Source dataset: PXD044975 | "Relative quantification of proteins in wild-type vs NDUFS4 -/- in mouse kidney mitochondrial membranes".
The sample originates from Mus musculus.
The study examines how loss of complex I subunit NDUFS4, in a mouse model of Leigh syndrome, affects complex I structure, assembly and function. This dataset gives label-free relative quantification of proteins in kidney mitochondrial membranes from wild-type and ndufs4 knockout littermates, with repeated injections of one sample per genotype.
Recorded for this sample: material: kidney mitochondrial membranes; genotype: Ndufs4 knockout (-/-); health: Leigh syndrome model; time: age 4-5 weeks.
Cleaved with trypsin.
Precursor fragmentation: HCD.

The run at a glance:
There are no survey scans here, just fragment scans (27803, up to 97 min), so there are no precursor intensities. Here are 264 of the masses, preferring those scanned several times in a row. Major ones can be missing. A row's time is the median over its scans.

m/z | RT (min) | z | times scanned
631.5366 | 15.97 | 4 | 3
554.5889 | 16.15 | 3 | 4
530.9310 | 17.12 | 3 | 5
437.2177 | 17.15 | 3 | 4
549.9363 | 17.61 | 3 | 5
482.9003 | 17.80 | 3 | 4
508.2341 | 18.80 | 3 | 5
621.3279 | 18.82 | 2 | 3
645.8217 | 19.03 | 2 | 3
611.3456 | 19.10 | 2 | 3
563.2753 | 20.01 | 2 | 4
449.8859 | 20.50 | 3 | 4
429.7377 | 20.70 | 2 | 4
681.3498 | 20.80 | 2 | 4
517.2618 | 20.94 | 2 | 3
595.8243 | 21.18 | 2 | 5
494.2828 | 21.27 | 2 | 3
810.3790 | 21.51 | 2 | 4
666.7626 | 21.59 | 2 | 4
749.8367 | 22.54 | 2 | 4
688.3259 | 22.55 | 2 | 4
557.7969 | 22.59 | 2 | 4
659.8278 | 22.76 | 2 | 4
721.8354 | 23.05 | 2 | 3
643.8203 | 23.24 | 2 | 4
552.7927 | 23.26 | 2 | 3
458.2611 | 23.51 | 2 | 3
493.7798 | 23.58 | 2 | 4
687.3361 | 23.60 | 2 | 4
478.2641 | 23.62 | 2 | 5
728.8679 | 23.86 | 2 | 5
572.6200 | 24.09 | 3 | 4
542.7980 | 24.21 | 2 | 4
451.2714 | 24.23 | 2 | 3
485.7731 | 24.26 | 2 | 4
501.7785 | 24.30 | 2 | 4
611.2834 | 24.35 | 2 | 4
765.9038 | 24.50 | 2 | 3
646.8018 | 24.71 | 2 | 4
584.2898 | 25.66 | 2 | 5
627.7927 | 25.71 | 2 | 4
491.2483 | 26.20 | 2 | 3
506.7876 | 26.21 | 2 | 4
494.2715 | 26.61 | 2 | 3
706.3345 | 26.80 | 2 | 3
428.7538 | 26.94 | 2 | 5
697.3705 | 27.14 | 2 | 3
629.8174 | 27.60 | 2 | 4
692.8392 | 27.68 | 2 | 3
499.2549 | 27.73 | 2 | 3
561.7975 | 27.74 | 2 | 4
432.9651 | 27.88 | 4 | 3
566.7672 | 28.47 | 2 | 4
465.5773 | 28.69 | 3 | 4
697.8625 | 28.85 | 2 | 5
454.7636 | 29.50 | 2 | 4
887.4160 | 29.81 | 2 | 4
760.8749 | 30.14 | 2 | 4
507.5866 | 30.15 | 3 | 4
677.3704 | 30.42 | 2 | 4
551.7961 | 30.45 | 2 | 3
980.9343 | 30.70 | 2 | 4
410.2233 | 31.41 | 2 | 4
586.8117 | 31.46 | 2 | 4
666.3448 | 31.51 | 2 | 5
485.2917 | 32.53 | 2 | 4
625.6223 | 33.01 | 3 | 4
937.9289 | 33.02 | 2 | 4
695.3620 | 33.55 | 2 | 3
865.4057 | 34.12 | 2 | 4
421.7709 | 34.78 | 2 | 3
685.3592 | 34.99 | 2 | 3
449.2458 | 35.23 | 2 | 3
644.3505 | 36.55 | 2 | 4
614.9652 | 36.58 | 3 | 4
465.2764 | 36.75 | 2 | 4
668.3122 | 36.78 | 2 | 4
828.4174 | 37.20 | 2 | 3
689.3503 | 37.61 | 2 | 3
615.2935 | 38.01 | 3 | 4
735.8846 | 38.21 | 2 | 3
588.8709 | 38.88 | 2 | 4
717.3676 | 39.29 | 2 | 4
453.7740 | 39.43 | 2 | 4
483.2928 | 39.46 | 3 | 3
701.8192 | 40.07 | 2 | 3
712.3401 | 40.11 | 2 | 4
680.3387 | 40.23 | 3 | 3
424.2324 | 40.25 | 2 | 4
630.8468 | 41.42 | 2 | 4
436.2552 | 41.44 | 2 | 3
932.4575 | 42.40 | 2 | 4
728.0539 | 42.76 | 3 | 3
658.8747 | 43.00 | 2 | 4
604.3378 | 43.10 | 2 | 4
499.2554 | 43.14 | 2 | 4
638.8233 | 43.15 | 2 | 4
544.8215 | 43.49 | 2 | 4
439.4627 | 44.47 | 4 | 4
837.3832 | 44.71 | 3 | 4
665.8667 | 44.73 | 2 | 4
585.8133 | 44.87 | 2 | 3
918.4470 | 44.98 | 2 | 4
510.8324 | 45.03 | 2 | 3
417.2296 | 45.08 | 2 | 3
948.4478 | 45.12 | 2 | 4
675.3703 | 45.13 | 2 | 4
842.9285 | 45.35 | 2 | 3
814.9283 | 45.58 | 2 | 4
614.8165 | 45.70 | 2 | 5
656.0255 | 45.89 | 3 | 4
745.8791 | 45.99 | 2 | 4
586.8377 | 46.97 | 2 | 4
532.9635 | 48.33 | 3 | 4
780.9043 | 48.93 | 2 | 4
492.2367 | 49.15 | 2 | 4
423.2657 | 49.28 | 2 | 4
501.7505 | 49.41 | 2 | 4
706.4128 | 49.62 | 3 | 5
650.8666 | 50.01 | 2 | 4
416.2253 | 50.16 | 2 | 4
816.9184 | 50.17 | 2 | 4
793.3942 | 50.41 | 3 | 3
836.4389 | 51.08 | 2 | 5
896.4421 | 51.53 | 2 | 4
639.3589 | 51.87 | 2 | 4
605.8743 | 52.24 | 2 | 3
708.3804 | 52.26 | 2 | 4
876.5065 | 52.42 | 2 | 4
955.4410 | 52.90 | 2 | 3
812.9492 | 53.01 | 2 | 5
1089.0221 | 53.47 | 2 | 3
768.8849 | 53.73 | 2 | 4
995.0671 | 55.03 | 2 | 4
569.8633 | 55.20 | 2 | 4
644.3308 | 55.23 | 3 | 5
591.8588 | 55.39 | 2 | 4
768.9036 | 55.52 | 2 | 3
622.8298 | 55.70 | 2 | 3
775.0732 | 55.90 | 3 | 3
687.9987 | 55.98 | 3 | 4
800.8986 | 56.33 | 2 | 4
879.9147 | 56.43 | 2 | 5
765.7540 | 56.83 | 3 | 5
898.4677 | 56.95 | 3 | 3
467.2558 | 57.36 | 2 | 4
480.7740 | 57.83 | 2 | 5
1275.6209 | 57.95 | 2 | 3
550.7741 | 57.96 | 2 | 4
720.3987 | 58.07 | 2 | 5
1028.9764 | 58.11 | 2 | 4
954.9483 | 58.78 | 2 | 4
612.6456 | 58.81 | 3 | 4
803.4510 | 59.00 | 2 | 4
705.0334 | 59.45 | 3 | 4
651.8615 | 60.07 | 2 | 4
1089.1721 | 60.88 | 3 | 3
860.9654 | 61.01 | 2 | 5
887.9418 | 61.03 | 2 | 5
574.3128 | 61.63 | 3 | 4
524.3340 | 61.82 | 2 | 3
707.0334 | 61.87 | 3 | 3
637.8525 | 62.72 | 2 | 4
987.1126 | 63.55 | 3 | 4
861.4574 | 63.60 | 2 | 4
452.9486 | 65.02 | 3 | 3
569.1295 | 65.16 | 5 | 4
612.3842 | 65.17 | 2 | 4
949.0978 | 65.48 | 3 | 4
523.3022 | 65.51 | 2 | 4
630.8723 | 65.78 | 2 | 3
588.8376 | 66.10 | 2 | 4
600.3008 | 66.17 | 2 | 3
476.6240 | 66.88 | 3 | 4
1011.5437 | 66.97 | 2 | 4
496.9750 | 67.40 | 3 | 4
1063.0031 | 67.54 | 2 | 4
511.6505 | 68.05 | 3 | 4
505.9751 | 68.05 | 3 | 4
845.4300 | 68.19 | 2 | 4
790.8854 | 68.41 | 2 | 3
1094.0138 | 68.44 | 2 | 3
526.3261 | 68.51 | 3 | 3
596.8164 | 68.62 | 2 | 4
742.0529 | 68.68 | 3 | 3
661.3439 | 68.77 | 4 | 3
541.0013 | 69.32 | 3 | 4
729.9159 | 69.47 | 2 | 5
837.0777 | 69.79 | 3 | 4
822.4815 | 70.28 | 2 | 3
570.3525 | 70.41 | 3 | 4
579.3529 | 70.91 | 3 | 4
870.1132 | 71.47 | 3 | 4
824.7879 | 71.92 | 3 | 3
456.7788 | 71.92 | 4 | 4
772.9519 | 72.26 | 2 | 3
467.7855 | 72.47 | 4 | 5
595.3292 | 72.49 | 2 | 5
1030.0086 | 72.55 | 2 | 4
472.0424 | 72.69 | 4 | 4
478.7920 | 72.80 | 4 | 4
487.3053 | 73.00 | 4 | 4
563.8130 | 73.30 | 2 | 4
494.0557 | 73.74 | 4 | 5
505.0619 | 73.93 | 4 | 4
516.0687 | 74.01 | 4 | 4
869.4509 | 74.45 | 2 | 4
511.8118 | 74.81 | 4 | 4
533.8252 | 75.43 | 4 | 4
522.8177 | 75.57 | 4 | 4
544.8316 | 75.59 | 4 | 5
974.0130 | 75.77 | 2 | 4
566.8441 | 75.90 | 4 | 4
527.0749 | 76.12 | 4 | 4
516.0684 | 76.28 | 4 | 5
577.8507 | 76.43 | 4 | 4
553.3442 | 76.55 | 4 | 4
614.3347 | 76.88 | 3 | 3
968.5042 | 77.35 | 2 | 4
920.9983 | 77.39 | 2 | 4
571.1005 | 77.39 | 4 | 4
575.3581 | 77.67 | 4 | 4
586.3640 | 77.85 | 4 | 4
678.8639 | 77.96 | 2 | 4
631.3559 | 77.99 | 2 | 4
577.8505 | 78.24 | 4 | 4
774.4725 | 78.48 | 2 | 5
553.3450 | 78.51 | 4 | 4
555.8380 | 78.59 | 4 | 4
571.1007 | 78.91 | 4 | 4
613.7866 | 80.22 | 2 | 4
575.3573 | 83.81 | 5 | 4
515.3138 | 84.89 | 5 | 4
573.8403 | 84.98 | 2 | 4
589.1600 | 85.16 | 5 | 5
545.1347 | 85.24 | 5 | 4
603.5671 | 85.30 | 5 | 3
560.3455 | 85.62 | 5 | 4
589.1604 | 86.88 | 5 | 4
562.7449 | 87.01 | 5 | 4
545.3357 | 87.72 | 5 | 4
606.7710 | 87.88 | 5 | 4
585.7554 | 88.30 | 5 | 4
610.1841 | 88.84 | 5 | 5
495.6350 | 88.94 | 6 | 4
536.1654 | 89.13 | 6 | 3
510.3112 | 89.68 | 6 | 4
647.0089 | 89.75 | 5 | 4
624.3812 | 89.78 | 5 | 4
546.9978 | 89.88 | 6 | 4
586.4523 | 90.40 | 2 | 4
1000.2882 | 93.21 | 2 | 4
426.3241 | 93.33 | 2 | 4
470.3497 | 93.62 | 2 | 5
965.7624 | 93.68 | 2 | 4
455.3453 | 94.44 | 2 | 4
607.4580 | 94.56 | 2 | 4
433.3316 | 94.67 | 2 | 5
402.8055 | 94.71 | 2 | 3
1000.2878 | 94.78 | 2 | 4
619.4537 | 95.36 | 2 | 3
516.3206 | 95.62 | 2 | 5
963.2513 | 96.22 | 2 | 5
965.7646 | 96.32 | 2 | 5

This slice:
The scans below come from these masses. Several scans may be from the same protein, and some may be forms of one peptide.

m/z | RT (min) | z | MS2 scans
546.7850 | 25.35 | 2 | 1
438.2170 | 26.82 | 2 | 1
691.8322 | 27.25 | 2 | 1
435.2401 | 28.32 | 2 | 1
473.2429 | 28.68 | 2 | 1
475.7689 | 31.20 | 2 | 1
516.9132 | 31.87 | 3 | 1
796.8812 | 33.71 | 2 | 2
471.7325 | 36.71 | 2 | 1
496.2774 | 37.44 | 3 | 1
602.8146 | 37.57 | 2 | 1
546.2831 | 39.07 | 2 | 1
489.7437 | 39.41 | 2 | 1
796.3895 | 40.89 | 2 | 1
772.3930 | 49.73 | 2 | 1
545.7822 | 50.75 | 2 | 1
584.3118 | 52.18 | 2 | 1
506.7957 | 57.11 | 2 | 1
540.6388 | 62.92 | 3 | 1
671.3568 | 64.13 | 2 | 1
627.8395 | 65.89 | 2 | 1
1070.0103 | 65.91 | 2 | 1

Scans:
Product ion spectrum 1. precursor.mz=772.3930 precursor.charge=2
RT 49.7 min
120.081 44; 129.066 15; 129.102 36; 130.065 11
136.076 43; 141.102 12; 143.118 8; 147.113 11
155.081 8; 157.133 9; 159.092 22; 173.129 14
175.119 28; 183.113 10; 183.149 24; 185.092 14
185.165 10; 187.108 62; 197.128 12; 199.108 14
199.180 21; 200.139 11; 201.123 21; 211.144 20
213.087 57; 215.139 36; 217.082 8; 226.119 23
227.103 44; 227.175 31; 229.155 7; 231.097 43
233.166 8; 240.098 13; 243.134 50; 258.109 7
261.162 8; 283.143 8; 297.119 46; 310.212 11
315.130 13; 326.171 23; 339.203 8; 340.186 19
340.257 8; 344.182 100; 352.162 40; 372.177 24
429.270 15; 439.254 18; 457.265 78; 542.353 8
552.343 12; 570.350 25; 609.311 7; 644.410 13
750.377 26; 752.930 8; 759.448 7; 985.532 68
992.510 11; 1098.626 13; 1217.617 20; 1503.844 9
Ions assigned: 175.119 is y1, 240.098 is b2-H2O, 258.109 is b2, 297.119 is b3-H2O, 315.130 is b3, 644.410 is y6, 985.532 is y9, 1098.626 is y10
Proposed peptide: EQGMLPEDLSGVIR, 90%
Source protein: Guanine nucleotide-binding protein G(i) subunit alpha-2 (Gnai2, P08752)

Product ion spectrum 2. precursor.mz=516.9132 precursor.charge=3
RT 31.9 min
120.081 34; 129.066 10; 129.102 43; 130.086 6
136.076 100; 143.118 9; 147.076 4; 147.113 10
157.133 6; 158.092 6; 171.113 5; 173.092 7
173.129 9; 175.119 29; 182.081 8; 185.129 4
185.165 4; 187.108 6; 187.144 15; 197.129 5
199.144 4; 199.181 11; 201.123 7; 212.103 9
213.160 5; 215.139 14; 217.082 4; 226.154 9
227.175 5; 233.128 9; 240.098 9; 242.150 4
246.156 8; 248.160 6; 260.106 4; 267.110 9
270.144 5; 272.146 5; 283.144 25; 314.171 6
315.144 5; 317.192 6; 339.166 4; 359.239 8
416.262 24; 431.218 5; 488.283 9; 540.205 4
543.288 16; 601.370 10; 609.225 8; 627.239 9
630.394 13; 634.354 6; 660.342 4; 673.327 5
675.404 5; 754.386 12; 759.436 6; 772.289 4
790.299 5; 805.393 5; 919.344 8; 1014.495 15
Ions assigned: 136.076 is imm. Y, 158.092 is y1-NH3, 175.119 is y1, 242.150 is int(GLA), 246.156 is y2, 267.110 is b2, 359.239 is y3, 416.262 is y4, 540.205 is b5, 609.225 is b6-H2O, 627.239 is b6, 630.394 is y6, 759.436 is y7, 772.289 is b7-H2O, 790.299 is b7, 919.344 is b8
Proposed peptide: HEGTDSYELTGLAR, 99%
Source protein: V-type proton ATPase subunit D (Atp6v1d, P57746)

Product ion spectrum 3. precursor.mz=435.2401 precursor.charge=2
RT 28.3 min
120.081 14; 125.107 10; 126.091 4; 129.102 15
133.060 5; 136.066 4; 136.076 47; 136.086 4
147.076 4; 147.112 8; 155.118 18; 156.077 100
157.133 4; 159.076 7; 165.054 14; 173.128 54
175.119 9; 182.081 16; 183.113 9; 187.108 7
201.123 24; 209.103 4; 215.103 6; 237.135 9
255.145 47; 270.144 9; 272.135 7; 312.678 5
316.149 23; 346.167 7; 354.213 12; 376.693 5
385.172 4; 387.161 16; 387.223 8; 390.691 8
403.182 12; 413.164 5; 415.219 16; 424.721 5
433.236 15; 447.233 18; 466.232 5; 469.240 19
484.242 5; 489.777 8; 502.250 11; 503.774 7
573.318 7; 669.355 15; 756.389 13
Ions assigned: 156.077 is y1, 173.128 is a2, 183.113 is b2-H2O, 187.108 is int(DV-CO), 201.123 is b2, 215.103 is int(DV), 237.135 is y2-H2O, 255.145 is y2, 270.144 is b3-H2O, 316.149 is int(SLD), 354.213 is y3, 403.182 is int(SSLD), 415.219 is int(SLDV), 469.240 is y4, 669.355 is y6, 756.389 is y7
Proposed peptide: LSSLDVVH, 99%
Source protein: Glycine N-acyltransferase (Glyat, Q91XE0)

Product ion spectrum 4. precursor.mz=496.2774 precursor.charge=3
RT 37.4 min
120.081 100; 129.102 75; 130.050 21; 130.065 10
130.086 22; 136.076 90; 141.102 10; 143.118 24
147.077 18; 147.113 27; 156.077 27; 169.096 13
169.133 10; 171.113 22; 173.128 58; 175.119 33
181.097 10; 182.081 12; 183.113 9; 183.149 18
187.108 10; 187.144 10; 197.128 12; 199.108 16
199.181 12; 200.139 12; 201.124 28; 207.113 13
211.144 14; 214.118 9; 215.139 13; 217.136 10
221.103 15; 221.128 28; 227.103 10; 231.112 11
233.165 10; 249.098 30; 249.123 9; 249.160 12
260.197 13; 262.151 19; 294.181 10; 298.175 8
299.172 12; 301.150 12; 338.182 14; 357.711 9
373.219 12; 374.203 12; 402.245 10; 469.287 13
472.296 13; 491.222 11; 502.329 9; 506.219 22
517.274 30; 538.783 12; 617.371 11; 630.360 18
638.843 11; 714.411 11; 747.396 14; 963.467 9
Ions assigned: 175.119 is y1, 183.149 is a2, 211.144 is b2, 262.151 is y2, 294.181 is b3-H2O, 374.203 is y6++, 506.219 is y4, 538.783 is y9++, 638.843 is y11++, 747.396 is y6, 963.467 is y8
Proposed peptide: LPTVITDIKDESR, 80% / anything else, 20%
Source protein: 2-aminomuconic semialdehyde dehydrogenase (Aldh8a1, Q8BH00), if the peptide is right

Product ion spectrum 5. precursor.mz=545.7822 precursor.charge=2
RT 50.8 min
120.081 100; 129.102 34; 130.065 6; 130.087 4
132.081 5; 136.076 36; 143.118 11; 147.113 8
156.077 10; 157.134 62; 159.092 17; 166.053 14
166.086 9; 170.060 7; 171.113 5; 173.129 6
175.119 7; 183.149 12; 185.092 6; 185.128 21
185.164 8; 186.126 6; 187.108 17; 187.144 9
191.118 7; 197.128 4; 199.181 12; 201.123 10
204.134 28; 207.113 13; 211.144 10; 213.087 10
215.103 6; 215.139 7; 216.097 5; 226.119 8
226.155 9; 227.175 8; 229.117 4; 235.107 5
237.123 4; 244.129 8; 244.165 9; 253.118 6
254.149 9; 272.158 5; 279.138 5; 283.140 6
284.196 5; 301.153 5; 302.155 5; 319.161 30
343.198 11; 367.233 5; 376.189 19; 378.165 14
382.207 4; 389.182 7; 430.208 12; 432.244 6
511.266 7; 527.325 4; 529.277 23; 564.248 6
Ions assigned: 120.081 is imm. F, 157.134 is a2, 159.092 is imm. W, 166.086 is y1, 185.128 is b2, 284.196 is b3, 343.198 is int(VDK), 378.165 is y3, 430.208 is int(DKW), 527.325 is b5, 529.277 is int(VDKW), 564.248 is y4
Proposed peptide: ALVDKWPDF, 40% / anything else, 60%
Source protein: Glycine N-acyltransferase (Glyat, Q91XE0) (or a close relative), if the peptide is right

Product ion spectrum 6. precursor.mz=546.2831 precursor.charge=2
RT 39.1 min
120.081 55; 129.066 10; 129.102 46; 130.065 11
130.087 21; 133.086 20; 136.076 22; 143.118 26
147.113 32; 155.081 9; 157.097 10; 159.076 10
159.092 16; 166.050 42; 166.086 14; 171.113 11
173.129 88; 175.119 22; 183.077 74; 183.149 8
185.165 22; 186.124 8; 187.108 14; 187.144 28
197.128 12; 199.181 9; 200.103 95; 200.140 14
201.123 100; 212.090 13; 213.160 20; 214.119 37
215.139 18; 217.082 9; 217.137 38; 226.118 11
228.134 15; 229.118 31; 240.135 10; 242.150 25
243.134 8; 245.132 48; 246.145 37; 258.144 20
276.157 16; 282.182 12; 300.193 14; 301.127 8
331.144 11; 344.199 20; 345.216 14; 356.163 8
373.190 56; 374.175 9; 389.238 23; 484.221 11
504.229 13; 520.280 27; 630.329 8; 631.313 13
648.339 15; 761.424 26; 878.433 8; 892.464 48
Ions assigned: 129.102 is y1-H2O, 130.087 is y1-NH3, 147.113 is y1, 183.077 is b2-NH3, 200.103 is b2, 258.144 is y2-H2O, 276.157 is y2, 331.144 is b3, 356.163 is int(MLE-H2O), 373.190 is int(QML), 374.175 is int(MLE), 389.238 is y3, 504.229 is int(MLQM), 520.280 is y4, 630.329 is y5-H2O, 631.313 is y5-NH3, 648.339 is y5, 761.424 is y6, 892.464 is y7
Proposed peptide: AQMLQMLEK, 99%
Source protein: Glycine N-acyltransferase (Glyat, Q91XE0)

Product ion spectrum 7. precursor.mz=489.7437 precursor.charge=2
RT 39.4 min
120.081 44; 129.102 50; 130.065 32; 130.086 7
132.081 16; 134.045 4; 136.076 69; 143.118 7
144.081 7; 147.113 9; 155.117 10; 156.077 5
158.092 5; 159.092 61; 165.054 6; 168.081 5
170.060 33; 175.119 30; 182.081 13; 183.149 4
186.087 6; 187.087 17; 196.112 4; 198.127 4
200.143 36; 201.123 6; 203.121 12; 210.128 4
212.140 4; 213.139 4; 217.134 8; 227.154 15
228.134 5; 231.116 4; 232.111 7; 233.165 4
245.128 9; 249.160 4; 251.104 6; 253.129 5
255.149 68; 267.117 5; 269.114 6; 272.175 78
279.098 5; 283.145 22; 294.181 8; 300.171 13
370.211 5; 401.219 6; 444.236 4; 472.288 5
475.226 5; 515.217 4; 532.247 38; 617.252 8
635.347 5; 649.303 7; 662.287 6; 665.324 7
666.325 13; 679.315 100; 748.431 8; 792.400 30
Ions assigned: 120.081 is imm. F, 158.092 is y1-NH3, 159.092 is imm. W, 175.119 is y1, 272.175 is a2, 300.171 is b2, 475.226 is y4, 515.217 is y5-NH3, 532.247 is y5, 662.287 is y6-NH3, 679.315 is y6, 792.400 is y7
Proposed peptide: WLFGGNER, 99%
Source protein: Glycine N-acyltransferase (Glyat, Q91XE0)

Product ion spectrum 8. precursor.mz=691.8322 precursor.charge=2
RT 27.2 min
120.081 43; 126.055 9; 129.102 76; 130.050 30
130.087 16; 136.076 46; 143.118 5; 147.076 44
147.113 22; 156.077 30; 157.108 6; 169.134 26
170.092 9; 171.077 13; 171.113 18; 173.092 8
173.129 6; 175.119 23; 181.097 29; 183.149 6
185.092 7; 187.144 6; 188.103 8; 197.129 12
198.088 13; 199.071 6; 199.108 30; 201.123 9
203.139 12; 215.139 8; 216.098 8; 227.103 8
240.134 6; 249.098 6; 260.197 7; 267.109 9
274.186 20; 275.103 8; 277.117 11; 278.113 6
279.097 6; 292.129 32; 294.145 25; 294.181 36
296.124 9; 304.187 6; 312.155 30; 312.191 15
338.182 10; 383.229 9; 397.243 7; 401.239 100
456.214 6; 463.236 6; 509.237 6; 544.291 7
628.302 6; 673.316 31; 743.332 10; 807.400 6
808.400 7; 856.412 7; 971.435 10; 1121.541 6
Ions assigned: 156.077 is y1, 188.103 is a2, 198.088 is b2-H2O, 199.071 is b2-NH3, 216.098 is b2, 267.109 is y2-NH3, 296.124 is b3-NH3, 456.214 is y4, 509.237 is b5-H2O, 628.302 is y6, 743.332 is y7, 856.412 is b8, 971.435 is y9
Proposed peptide: QSPVDIDTATAQH, 90%
Source protein: Carbonic anhydrase 2 (Ca2, P00920)

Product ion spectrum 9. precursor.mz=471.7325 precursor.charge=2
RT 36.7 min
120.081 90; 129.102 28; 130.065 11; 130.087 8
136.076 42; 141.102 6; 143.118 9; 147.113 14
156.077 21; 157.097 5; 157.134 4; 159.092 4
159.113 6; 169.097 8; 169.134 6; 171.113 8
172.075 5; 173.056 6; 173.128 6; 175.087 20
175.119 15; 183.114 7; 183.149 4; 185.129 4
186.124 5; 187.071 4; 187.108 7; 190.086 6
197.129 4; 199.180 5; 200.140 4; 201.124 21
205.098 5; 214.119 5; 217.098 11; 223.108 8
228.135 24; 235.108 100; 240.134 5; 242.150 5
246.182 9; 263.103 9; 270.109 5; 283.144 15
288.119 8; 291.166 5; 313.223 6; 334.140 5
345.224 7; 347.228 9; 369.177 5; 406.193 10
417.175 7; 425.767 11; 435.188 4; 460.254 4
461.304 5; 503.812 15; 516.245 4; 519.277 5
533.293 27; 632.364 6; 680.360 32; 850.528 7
Ions assigned: 120.081 is imm. F, 129.102 is y1-H2O, 130.087 is y1-NH3, 147.113 is y1, 235.108 is a2, 246.182 is y2, 263.103 is b2, 270.109 is int(GET-H2O), 288.119 is int(GET), 334.140 is int(FGE), 347.228 is y3, 435.188 is int(FGET), 533.293 is y5, 680.360 is y6
Proposed peptide: DFFGETVK, 98%
Source protein: Glutathione S-transferase kappa 1 (Gstk1, Q9DCM2)

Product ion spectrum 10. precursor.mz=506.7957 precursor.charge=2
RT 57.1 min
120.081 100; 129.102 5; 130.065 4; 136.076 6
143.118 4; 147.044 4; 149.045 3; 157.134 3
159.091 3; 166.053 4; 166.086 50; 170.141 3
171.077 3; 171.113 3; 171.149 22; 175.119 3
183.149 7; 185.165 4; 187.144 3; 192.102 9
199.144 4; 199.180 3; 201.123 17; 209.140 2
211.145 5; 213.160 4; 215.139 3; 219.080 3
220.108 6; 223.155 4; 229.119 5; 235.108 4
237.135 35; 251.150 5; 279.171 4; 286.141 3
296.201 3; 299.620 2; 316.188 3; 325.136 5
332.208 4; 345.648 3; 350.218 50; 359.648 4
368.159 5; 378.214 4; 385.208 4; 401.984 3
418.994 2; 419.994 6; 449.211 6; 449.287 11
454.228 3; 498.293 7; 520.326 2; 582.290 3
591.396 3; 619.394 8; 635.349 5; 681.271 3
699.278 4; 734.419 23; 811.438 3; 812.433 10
Ions assigned: 120.081 is imm. F, 143.118 is int(GI-CO), 166.086 is y1, 171.113 is int(GI), 185.165 is int(LV-CO), 201.123 is int(ID-CO), 209.140 is a2, 213.160 is int(LV), 223.155 is int(HL-CO), 229.119 is int(ID), 237.135 is b2, 251.150 is int(HL), 279.171 is y2, 286.141 is int(GID), 332.208 is b3-H2O, 350.218 is b3, 385.208 is int(VGID), 449.287 is b4, 591.396 is a6, 619.394 is b6, 734.419 is b7
Proposed peptide: VHLVGIDIF, 99%
Source protein: Eukaryotic translation initiation factor 5A-1 (Eif5a, P63242) (or a close relative)

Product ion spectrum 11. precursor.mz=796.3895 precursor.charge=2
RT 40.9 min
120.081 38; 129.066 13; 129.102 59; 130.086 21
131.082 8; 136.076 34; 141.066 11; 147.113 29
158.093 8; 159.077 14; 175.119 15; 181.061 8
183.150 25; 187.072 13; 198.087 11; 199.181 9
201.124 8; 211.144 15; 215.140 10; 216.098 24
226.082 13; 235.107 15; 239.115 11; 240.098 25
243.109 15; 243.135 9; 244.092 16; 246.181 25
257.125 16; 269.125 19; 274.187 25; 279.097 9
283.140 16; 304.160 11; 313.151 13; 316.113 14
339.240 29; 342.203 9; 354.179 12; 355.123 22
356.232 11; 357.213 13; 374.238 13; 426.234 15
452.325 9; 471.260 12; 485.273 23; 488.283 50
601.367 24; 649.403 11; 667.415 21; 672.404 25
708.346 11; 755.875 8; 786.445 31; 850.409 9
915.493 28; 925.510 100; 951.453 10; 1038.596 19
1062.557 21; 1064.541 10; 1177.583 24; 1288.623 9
Ions assigned: 120.081 is imm. F, 129.102 is y1-H2O, 130.086 is y1-NH3, 131.082 is a2, 141.066 is b2-H2O, 147.113 is y1, 159.077 is b2, 246.181 is y2, 269.125 is b3-H2O, 356.232 is y3-H2O, 357.213 is y3-NH3, 374.238 is y3, 471.260 is y4-NH3, 488.283 is y4, 601.367 is y5, 672.404 is y6, 708.346 is y12-H2O++, 786.445 is y7, 915.493 is y8, 1062.557 is y9, 1177.583 is y10, 1288.623 is y11-NH3
Proposed peptide: ASQQDFENALNQVK, 99%
Source protein: Enoyl-CoA delta isomerase 2 (Eci2, Q9WUR2)

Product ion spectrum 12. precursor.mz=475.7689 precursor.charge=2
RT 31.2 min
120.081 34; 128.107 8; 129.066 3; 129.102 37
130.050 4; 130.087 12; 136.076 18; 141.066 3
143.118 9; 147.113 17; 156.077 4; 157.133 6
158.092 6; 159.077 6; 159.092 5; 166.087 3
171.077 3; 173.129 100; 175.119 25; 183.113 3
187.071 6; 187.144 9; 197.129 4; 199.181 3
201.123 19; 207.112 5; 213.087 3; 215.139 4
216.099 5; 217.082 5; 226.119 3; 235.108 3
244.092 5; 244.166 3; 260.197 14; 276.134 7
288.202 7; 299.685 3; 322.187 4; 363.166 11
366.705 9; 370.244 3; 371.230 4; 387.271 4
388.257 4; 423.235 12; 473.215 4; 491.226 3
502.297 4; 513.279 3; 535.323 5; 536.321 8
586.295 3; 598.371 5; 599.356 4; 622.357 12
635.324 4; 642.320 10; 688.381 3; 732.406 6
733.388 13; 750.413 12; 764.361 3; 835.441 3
Ions assigned: 120.081 is imm. F, 129.102 is y1-H2O, 130.087 is y1-NH3, 147.113 is y1, 173.129 is a2, 183.113 is b2-H2O, 201.123 is b2, 207.112 is int(SF-CO), 216.099 is int(QS), 235.108 is int(SF), 260.197 is y2, 276.134 is int(FQ), 363.166 is int(QSF), 366.705 is y6-H2O++, 370.244 is y3-H2O, 371.230 is y3-NH3, 388.257 is y3, 491.226 is int(QSFQ), 535.323 is y4, 622.357 is y5, 732.406 is y6-H2O, 733.388 is y6-NH3, 750.413 is y6
Proposed peptide: SIQSFQIK, 99%
Source protein: Glycine N-acyltransferase (Glyat, Q91XE0)

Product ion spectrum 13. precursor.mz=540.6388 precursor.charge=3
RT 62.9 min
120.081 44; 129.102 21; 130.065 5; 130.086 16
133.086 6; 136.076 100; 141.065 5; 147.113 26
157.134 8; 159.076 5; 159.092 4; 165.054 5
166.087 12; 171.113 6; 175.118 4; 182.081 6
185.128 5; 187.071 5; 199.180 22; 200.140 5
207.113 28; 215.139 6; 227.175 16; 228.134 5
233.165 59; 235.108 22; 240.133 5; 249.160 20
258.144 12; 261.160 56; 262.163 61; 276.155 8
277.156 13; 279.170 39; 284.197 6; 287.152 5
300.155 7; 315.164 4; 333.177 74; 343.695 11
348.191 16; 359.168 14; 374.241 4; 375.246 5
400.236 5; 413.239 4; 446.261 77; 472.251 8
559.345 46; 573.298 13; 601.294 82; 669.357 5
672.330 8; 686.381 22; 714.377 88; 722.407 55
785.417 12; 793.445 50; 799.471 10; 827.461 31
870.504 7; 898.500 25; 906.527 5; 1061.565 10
Ions assigned: 129.102 is y1-H2O, 130.086 is y1-NH3, 136.076 is imm. Y, 147.113 is y1, 157.134 is int(LA-CO), 159.076 is int(GE-CO), 171.113 is int(LG), 185.128 is int(LA), 187.071 is int(GE), 199.180 is int(LL-CO), 207.113 is int(AY-CO), 227.175 is int(LL), 235.108 is int(AY), 249.160 is int(YL-CO), 258.144 is y2-H2O, 276.155 is y2, 277.156 is int(YL), 284.197 is int(LLG), 300.155 is int(LGE), 315.164 is y3-H2O, 333.177 is y3, 348.191 is int(LAY), 359.168 is b3, 413.239 is int(LLGE), 446.261 is y4, 472.251 is b4, 559.345 is y5, 573.298 is a5, 601.294 is b5, 686.381 is a6, 714.377 is b6, 722.407 is y6, 793.445 is y7, 799.471 is a7, 827.461 is b7, 870.504 is a8, 898.500 is b8, 906.527 is y8, 1061.565 is b9
Proposed peptide: SDRLELLAYLLGEK, 99%
Source protein: Glutathione S-transferase kappa 1 (Gstk1, Q9DCM2)

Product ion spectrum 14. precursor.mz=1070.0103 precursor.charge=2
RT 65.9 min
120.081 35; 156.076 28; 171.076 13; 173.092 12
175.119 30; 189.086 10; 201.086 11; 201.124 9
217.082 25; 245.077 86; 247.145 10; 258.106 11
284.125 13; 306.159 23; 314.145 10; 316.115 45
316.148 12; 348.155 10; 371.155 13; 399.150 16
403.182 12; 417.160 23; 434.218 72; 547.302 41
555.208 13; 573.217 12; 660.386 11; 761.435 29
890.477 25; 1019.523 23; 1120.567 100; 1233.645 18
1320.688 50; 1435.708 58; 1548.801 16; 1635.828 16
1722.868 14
Ions assigned: 171.076 is int(TS-H2O), 173.092 is int(AT), 175.119 is y1, 189.086 is int(TS), 201.086 is int(EA), 201.124 is int(SL), 217.082 is a2, 245.077 is b2, 306.159 is y2, 316.115 is b3, 316.148 is int(SLD), 399.150 is b4-H2O, 403.182 is int(SSLD), 417.160 is b4, 434.218 is y4, 547.302 is y5, 573.217 is b6-H2O, 660.386 is y6, 761.435 is y7, 890.477 is y8, 1019.523 is y9, 1120.567 is y10, 1233.645 is y11, 1320.688 is y12, 1435.708 is y13, 1548.801 is y14, 1635.828 is y15, 1722.868 is y16
Proposed peptide: DEATSSLDSITEETILGAMR, 99%
Source protein: Iron-sulfur clusters transporter ABCB7, mitochondrial (Abcb7, Q61102)

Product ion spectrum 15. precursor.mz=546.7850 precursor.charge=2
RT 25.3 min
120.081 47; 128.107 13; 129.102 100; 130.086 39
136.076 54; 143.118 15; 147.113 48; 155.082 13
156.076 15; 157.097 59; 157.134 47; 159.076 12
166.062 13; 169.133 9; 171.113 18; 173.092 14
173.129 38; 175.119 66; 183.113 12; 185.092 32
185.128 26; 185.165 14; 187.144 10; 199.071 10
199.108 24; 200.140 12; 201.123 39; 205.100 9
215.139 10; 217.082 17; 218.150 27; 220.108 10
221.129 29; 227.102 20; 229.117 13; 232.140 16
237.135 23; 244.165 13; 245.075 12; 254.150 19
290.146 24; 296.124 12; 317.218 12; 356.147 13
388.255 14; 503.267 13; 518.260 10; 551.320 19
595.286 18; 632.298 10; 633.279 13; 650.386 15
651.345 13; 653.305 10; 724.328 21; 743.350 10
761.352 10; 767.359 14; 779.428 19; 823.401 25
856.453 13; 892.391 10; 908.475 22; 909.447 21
Ions assigned: 129.102 is y1-H2O, 130.086 is y1-NH3, 136.076 is imm. Y, 147.113 is y1, 157.097 is a2, 185.092 is b2, 200.140 is y2-H2O, 201.123 is y2-NH3, 218.150 is y2, 296.124 is b3-H2O, 317.218 is y3, 356.147 is int(PEE), 388.255 is y4, 503.267 is y9++, 551.320 is y5, 650.386 is y6, 779.428 is y7, 908.475 is y8
Proposed peptide: SPEEVYAVAK, 99%
Source protein: Iron-sulfur clusters transporter ABCB7, mitochondrial (Abcb7, Q61102)

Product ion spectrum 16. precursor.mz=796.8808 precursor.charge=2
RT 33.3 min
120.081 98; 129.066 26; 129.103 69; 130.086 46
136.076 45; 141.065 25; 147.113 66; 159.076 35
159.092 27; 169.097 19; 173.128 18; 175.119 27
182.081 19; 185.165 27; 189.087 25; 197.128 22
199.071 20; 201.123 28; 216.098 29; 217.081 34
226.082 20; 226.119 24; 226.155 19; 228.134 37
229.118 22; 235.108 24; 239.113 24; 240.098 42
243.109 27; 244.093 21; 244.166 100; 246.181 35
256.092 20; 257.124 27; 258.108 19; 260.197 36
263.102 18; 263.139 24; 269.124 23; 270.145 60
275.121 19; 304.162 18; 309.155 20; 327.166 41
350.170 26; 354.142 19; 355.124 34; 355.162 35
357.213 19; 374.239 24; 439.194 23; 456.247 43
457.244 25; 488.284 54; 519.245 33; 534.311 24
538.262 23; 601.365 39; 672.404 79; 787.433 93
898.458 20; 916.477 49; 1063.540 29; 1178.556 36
Compared with scan 11, the neutral mass is about 0.98 Da heavier. Recurring here: that scan's b2, y1, y2, y3, y4, y5 and y6. Moved by the same mass: scan 11's y7 to 787.433, y8 to 916.477, y9 to 1063.540, y10 to 1178.556.
Ions assigned: 120.081 is imm. F, 129.103 is y1-H2O, 130.086 is y1-NH3, 141.065 is b2-H2O, 147.113 is y1, 159.076 is b2, 246.181 is y2, 269.124 is b3-H2O, 357.213 is y3-NH3, 374.239 is y3, 488.284 is y4, 601.365 is y5, 672.404 is y6, 787.433 is y7, 898.458 is y8-H2O, 916.477 is y8, 1063.540 is y9, 1178.556 is y10
Proposed peptide: ASQQDFEN(+0.98)ALNQVK, 99%
Source protein: Enoyl-CoA delta isomerase 2 (Eci2, Q9WUR2)

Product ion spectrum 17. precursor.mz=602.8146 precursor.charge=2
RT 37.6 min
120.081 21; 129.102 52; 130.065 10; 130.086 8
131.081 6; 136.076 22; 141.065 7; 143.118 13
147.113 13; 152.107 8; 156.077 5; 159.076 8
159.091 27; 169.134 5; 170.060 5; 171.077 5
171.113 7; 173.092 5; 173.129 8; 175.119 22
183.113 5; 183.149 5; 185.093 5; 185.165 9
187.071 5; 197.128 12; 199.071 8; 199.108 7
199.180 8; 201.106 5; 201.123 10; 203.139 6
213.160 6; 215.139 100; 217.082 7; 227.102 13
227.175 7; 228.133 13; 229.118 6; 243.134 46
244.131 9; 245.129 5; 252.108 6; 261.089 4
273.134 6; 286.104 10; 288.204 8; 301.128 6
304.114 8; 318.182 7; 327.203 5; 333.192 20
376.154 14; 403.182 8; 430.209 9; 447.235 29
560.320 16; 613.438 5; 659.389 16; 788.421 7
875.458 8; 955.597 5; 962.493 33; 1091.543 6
Ions assigned: 129.102 is y1-H2O, 130.086 is y1-NH3, 147.113 is y1, 159.091 is imm. W, 185.165 is int(VI-CO), 199.071 is int(ES-H2O), 201.123 is int(EV-CO), 213.160 is int(VI), 215.139 is a2, 217.082 is int(ES), 228.133 is int(IN), 229.118 is int(EV), 243.134 is b2, 273.134 is int(NW-CO), 286.104 is int(ESS-H2O), 301.128 is int(NW), 304.114 is int(ESS), 327.203 is int(VIN), 333.192 is y2, 403.182 is int(SSEV), 430.209 is y3-NH3, 447.235 is y3, 560.320 is y4, 659.389 is y5, 788.421 is y6, 875.458 is y7, 962.493 is y8, 1091.543 is y9
Proposed peptide: LESSEVINWK, 99%
Source protein: Glycine N-acyltransferase (Glyat, Q91XE0)

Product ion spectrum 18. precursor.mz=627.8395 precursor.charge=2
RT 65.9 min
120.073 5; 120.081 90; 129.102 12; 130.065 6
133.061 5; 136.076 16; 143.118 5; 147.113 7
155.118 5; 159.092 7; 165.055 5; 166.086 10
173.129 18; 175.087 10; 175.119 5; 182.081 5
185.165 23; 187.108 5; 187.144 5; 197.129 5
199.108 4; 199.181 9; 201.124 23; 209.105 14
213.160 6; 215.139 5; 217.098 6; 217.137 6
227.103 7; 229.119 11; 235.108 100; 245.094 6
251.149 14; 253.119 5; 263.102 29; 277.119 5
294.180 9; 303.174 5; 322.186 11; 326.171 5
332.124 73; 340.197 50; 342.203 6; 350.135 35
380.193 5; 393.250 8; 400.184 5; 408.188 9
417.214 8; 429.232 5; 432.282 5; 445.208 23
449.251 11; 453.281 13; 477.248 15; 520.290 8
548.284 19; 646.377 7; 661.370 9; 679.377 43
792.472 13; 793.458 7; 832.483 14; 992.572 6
Ions assigned: 120.081 is imm. F, 173.129 is int(SL-CO), 199.108 is int(PE-CO), 201.124 is int(SL), 209.105 is int(HA), 227.103 is int(PE), 235.108 is a2, 245.094 is b2-H2O, 251.149 is int(LH), 263.102 is b2, 322.186 is y3-H2O, 332.124 is b3-H2O, 340.197 is y3, 350.135 is b3, 380.193 is int(ELH), 445.208 is b4-H2O, 453.281 is y4, 477.248 is int(PELH), 548.284 is int(PELHA), 661.370 is y6-H2O, 679.377 is y6, 992.572 is y9
Proposed peptide: DFSLLPELHAL, 99%
Source protein: Peroxisomal acyl-coenzyme A oxidase 2 (Acox2, Q9QXD1)

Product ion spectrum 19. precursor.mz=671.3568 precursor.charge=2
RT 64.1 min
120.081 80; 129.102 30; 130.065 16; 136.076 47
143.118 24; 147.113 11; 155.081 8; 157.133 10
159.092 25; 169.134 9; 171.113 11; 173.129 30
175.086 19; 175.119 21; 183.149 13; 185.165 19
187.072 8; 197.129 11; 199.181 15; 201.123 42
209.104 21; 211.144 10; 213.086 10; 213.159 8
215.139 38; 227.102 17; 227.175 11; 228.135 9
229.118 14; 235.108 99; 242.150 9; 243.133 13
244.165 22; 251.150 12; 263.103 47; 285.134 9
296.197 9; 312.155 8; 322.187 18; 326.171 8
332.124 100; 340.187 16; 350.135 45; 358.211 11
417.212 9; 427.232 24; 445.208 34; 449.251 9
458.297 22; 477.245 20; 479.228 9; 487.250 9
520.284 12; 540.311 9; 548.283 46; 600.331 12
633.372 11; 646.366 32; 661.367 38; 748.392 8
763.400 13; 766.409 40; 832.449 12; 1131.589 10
Against scan 18, this peptide measures about 87.03 Da heavier. The peaks in common include scan 18's b2 and b3. Moved by the same mass: that scan's y3 to 427.232 (y4 here), y4 to 540.311 (y5 here), y6 to 766.409 (y7 here).
Ions assigned: 120.081 is imm. F, 201.123 is y2-H2O, 235.108 is a2, 263.103 is b2, 322.187 is int(LHA), 332.124 is b3-H2O, 340.187 is int(LPE), 350.135 is b3, 427.232 is y4, 445.208 is b4-H2O, 477.245 is int(PELH), 540.311 is y5, 548.283 is int(PELHA), 661.367 is int(PELHAL), 748.392 is y7-H2O, 766.409 is y7
Proposed peptide: DFSLLPELHALS, 85% / anything else, 15%
Source protein: Peroxisomal acyl-coenzyme A oxidase 2 (Acox2, Q9QXD1)

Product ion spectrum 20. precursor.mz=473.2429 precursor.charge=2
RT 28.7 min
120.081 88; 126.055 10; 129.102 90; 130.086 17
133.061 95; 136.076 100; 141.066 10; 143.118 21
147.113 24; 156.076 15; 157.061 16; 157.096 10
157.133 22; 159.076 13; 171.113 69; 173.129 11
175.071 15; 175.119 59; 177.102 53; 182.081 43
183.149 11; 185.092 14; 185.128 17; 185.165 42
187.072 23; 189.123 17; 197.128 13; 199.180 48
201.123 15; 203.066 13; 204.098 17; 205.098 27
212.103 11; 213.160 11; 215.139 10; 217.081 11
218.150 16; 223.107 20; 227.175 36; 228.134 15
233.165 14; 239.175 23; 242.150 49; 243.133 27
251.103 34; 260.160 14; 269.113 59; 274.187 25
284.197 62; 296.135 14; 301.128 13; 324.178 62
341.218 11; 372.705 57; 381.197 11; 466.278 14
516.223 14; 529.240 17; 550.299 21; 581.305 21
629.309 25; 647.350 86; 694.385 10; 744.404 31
Ions assigned: 133.061 is y1, 136.076 is imm. Y, 141.066 is b2-H2O, 159.076 is b2, 187.072 is y2-NH3, 204.098 is y2, 296.135 is b3, 516.223 is b5, 629.309 is b6
Proposed peptide: GTHYGLLAN, 80% / anything else, 20%
Source protein: Iron-sulfur clusters transporter ABCB7, mitochondrial (Abcb7, Q61102), if the peptide is right

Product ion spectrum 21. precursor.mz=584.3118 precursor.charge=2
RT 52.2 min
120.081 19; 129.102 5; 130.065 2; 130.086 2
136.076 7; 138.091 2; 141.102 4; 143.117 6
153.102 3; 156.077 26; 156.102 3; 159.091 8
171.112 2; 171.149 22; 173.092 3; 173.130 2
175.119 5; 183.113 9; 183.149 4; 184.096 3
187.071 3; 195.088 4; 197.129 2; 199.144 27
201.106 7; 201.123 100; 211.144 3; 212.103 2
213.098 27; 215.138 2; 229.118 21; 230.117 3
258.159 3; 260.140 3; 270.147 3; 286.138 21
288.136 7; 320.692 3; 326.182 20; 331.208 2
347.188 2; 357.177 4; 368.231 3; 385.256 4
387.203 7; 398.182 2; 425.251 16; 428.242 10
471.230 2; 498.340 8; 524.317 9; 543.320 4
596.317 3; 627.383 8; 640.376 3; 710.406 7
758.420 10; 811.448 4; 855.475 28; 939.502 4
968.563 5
Ions assigned: 143.117 is int(LG-CO), 156.077 is y1, 159.091 is imm. W, 171.112 is int(LG), 171.149 is int(VV-CO), 173.092 is int(AT), 195.088 is y2-H2O, 199.144 is int(VV), 201.123 is a2, 213.098 is y2, 229.118 is b2, 260.140 is int(TW-CO), 286.138 is b3, 288.136 is int(TW), 326.182 is y3, 357.177 is b4, 387.203 is int(TWV), 425.251 is y4, 524.317 is y5, 710.406 is y6, 811.448 is y7, 939.502 is y9
Proposed peptide: DLGATWVVLGH, 99%
Source protein: Triosephosphate isomerase (Tpi1, P17751)

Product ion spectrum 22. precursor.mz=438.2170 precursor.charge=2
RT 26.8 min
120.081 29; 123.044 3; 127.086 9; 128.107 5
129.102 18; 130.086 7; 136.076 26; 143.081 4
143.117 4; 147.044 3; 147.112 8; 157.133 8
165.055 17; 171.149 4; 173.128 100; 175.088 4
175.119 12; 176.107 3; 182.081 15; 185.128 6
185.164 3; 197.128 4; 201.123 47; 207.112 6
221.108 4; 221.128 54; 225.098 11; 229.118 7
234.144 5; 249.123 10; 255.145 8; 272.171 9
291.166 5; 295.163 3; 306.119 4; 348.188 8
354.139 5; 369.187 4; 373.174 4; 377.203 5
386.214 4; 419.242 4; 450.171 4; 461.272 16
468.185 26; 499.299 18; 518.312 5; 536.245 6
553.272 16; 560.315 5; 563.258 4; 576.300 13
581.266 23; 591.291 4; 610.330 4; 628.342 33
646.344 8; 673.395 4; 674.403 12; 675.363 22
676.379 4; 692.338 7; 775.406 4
Ions assigned: 136.076 is imm. Y, 182.081 is y1, 225.098 is b2, 295.163 is y2, 354.139 is b3, 450.171 is b4-H2O, 468.185 is b4, 553.272 is a5, 563.258 is b5-H2O, 581.266 is b5
Proposed peptide: HSENILY, 95%
Source protein: Glycine N-acyltransferase (Glyat, Q91XE0)

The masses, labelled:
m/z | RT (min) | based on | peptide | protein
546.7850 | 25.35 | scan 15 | SPEEVYAVAK | Abcb7
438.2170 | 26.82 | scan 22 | HSENILY | Glyat
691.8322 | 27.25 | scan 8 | QSPVDIDTATAQH | Ca2
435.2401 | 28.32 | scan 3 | LSSLDVVH | Glyat
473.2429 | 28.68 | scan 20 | GTHYGLLAN (uncertain) | Abcb7, if the peptide is right
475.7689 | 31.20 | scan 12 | SIQSFQIK | Glyat
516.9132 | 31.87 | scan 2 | HEGTDSYELTGLAR | Atp6v1d
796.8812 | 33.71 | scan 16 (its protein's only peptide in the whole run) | ASQQDFEN(+0.98)ALNQVK | Eci2 (rests on one peptide)
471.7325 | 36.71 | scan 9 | DFFGETVK | Gstk1
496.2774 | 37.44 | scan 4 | LPTVITDIKDESR (uncertain) | Aldh8a1, if the peptide is right
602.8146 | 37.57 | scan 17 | LESSEVINWK | Glyat
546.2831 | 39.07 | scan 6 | AQMLQMLEK | Glyat
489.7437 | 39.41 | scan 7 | WLFGGNER | Glyat
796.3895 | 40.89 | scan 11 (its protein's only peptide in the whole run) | ASQQDFENALNQVK | Eci2 (rests on one peptide)
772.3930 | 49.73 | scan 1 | EQGMLPEDLSGVIR | Gnai2
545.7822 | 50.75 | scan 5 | ALVDKWPDF (only a guess) | Glyat (or a close relative), if the peptide is right
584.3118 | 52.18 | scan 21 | DLGATWVVLGH | Tpi1
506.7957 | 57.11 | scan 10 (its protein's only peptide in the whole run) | VHLVGIDIF | Eif5a (or a close relative) (rests on one peptide)
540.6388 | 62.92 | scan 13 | SDRLELLAYLLGEK | Gstk1
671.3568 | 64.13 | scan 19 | DFSLLPELHALS | Acox2
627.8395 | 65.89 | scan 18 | DFSLLPELHAL | Acox2
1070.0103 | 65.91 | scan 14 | DEATSSLDSITEETILGAMR | Abcb7

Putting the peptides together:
- Scans 3, 6, 7, 12, 17 and 22: 6 peptides of Glycine N-acyltransferase (Glyat, Q91XE0). These scans cover residues 8-16, 90-99, 120-134, 170-177 and 185-192 of its 296 residues. Scan 5 may belong here too.
- Scans 9 and 13: 2 peptides of Glutathione S-transferase kappa 1 (Gstk1, Q9DCM2). These scans cover residues 86-93 and 200-213 of its 226 residues.
- Scans 14 and 15: 2 peptides of Iron-sulfur clusters transporter ABCB7, mitochondrial (Abcb7, Q61102). These scans cover residues 574-583 and 633-652 of its 752 residues. Scan 20 may belong here too.
- Scans 18 and 19: 2 peptides of Peroxisomal acyl-coenzyme A oxidase 2 (Acox2, Q9QXD1). These scans cover residues 379-390 of its 681 residues.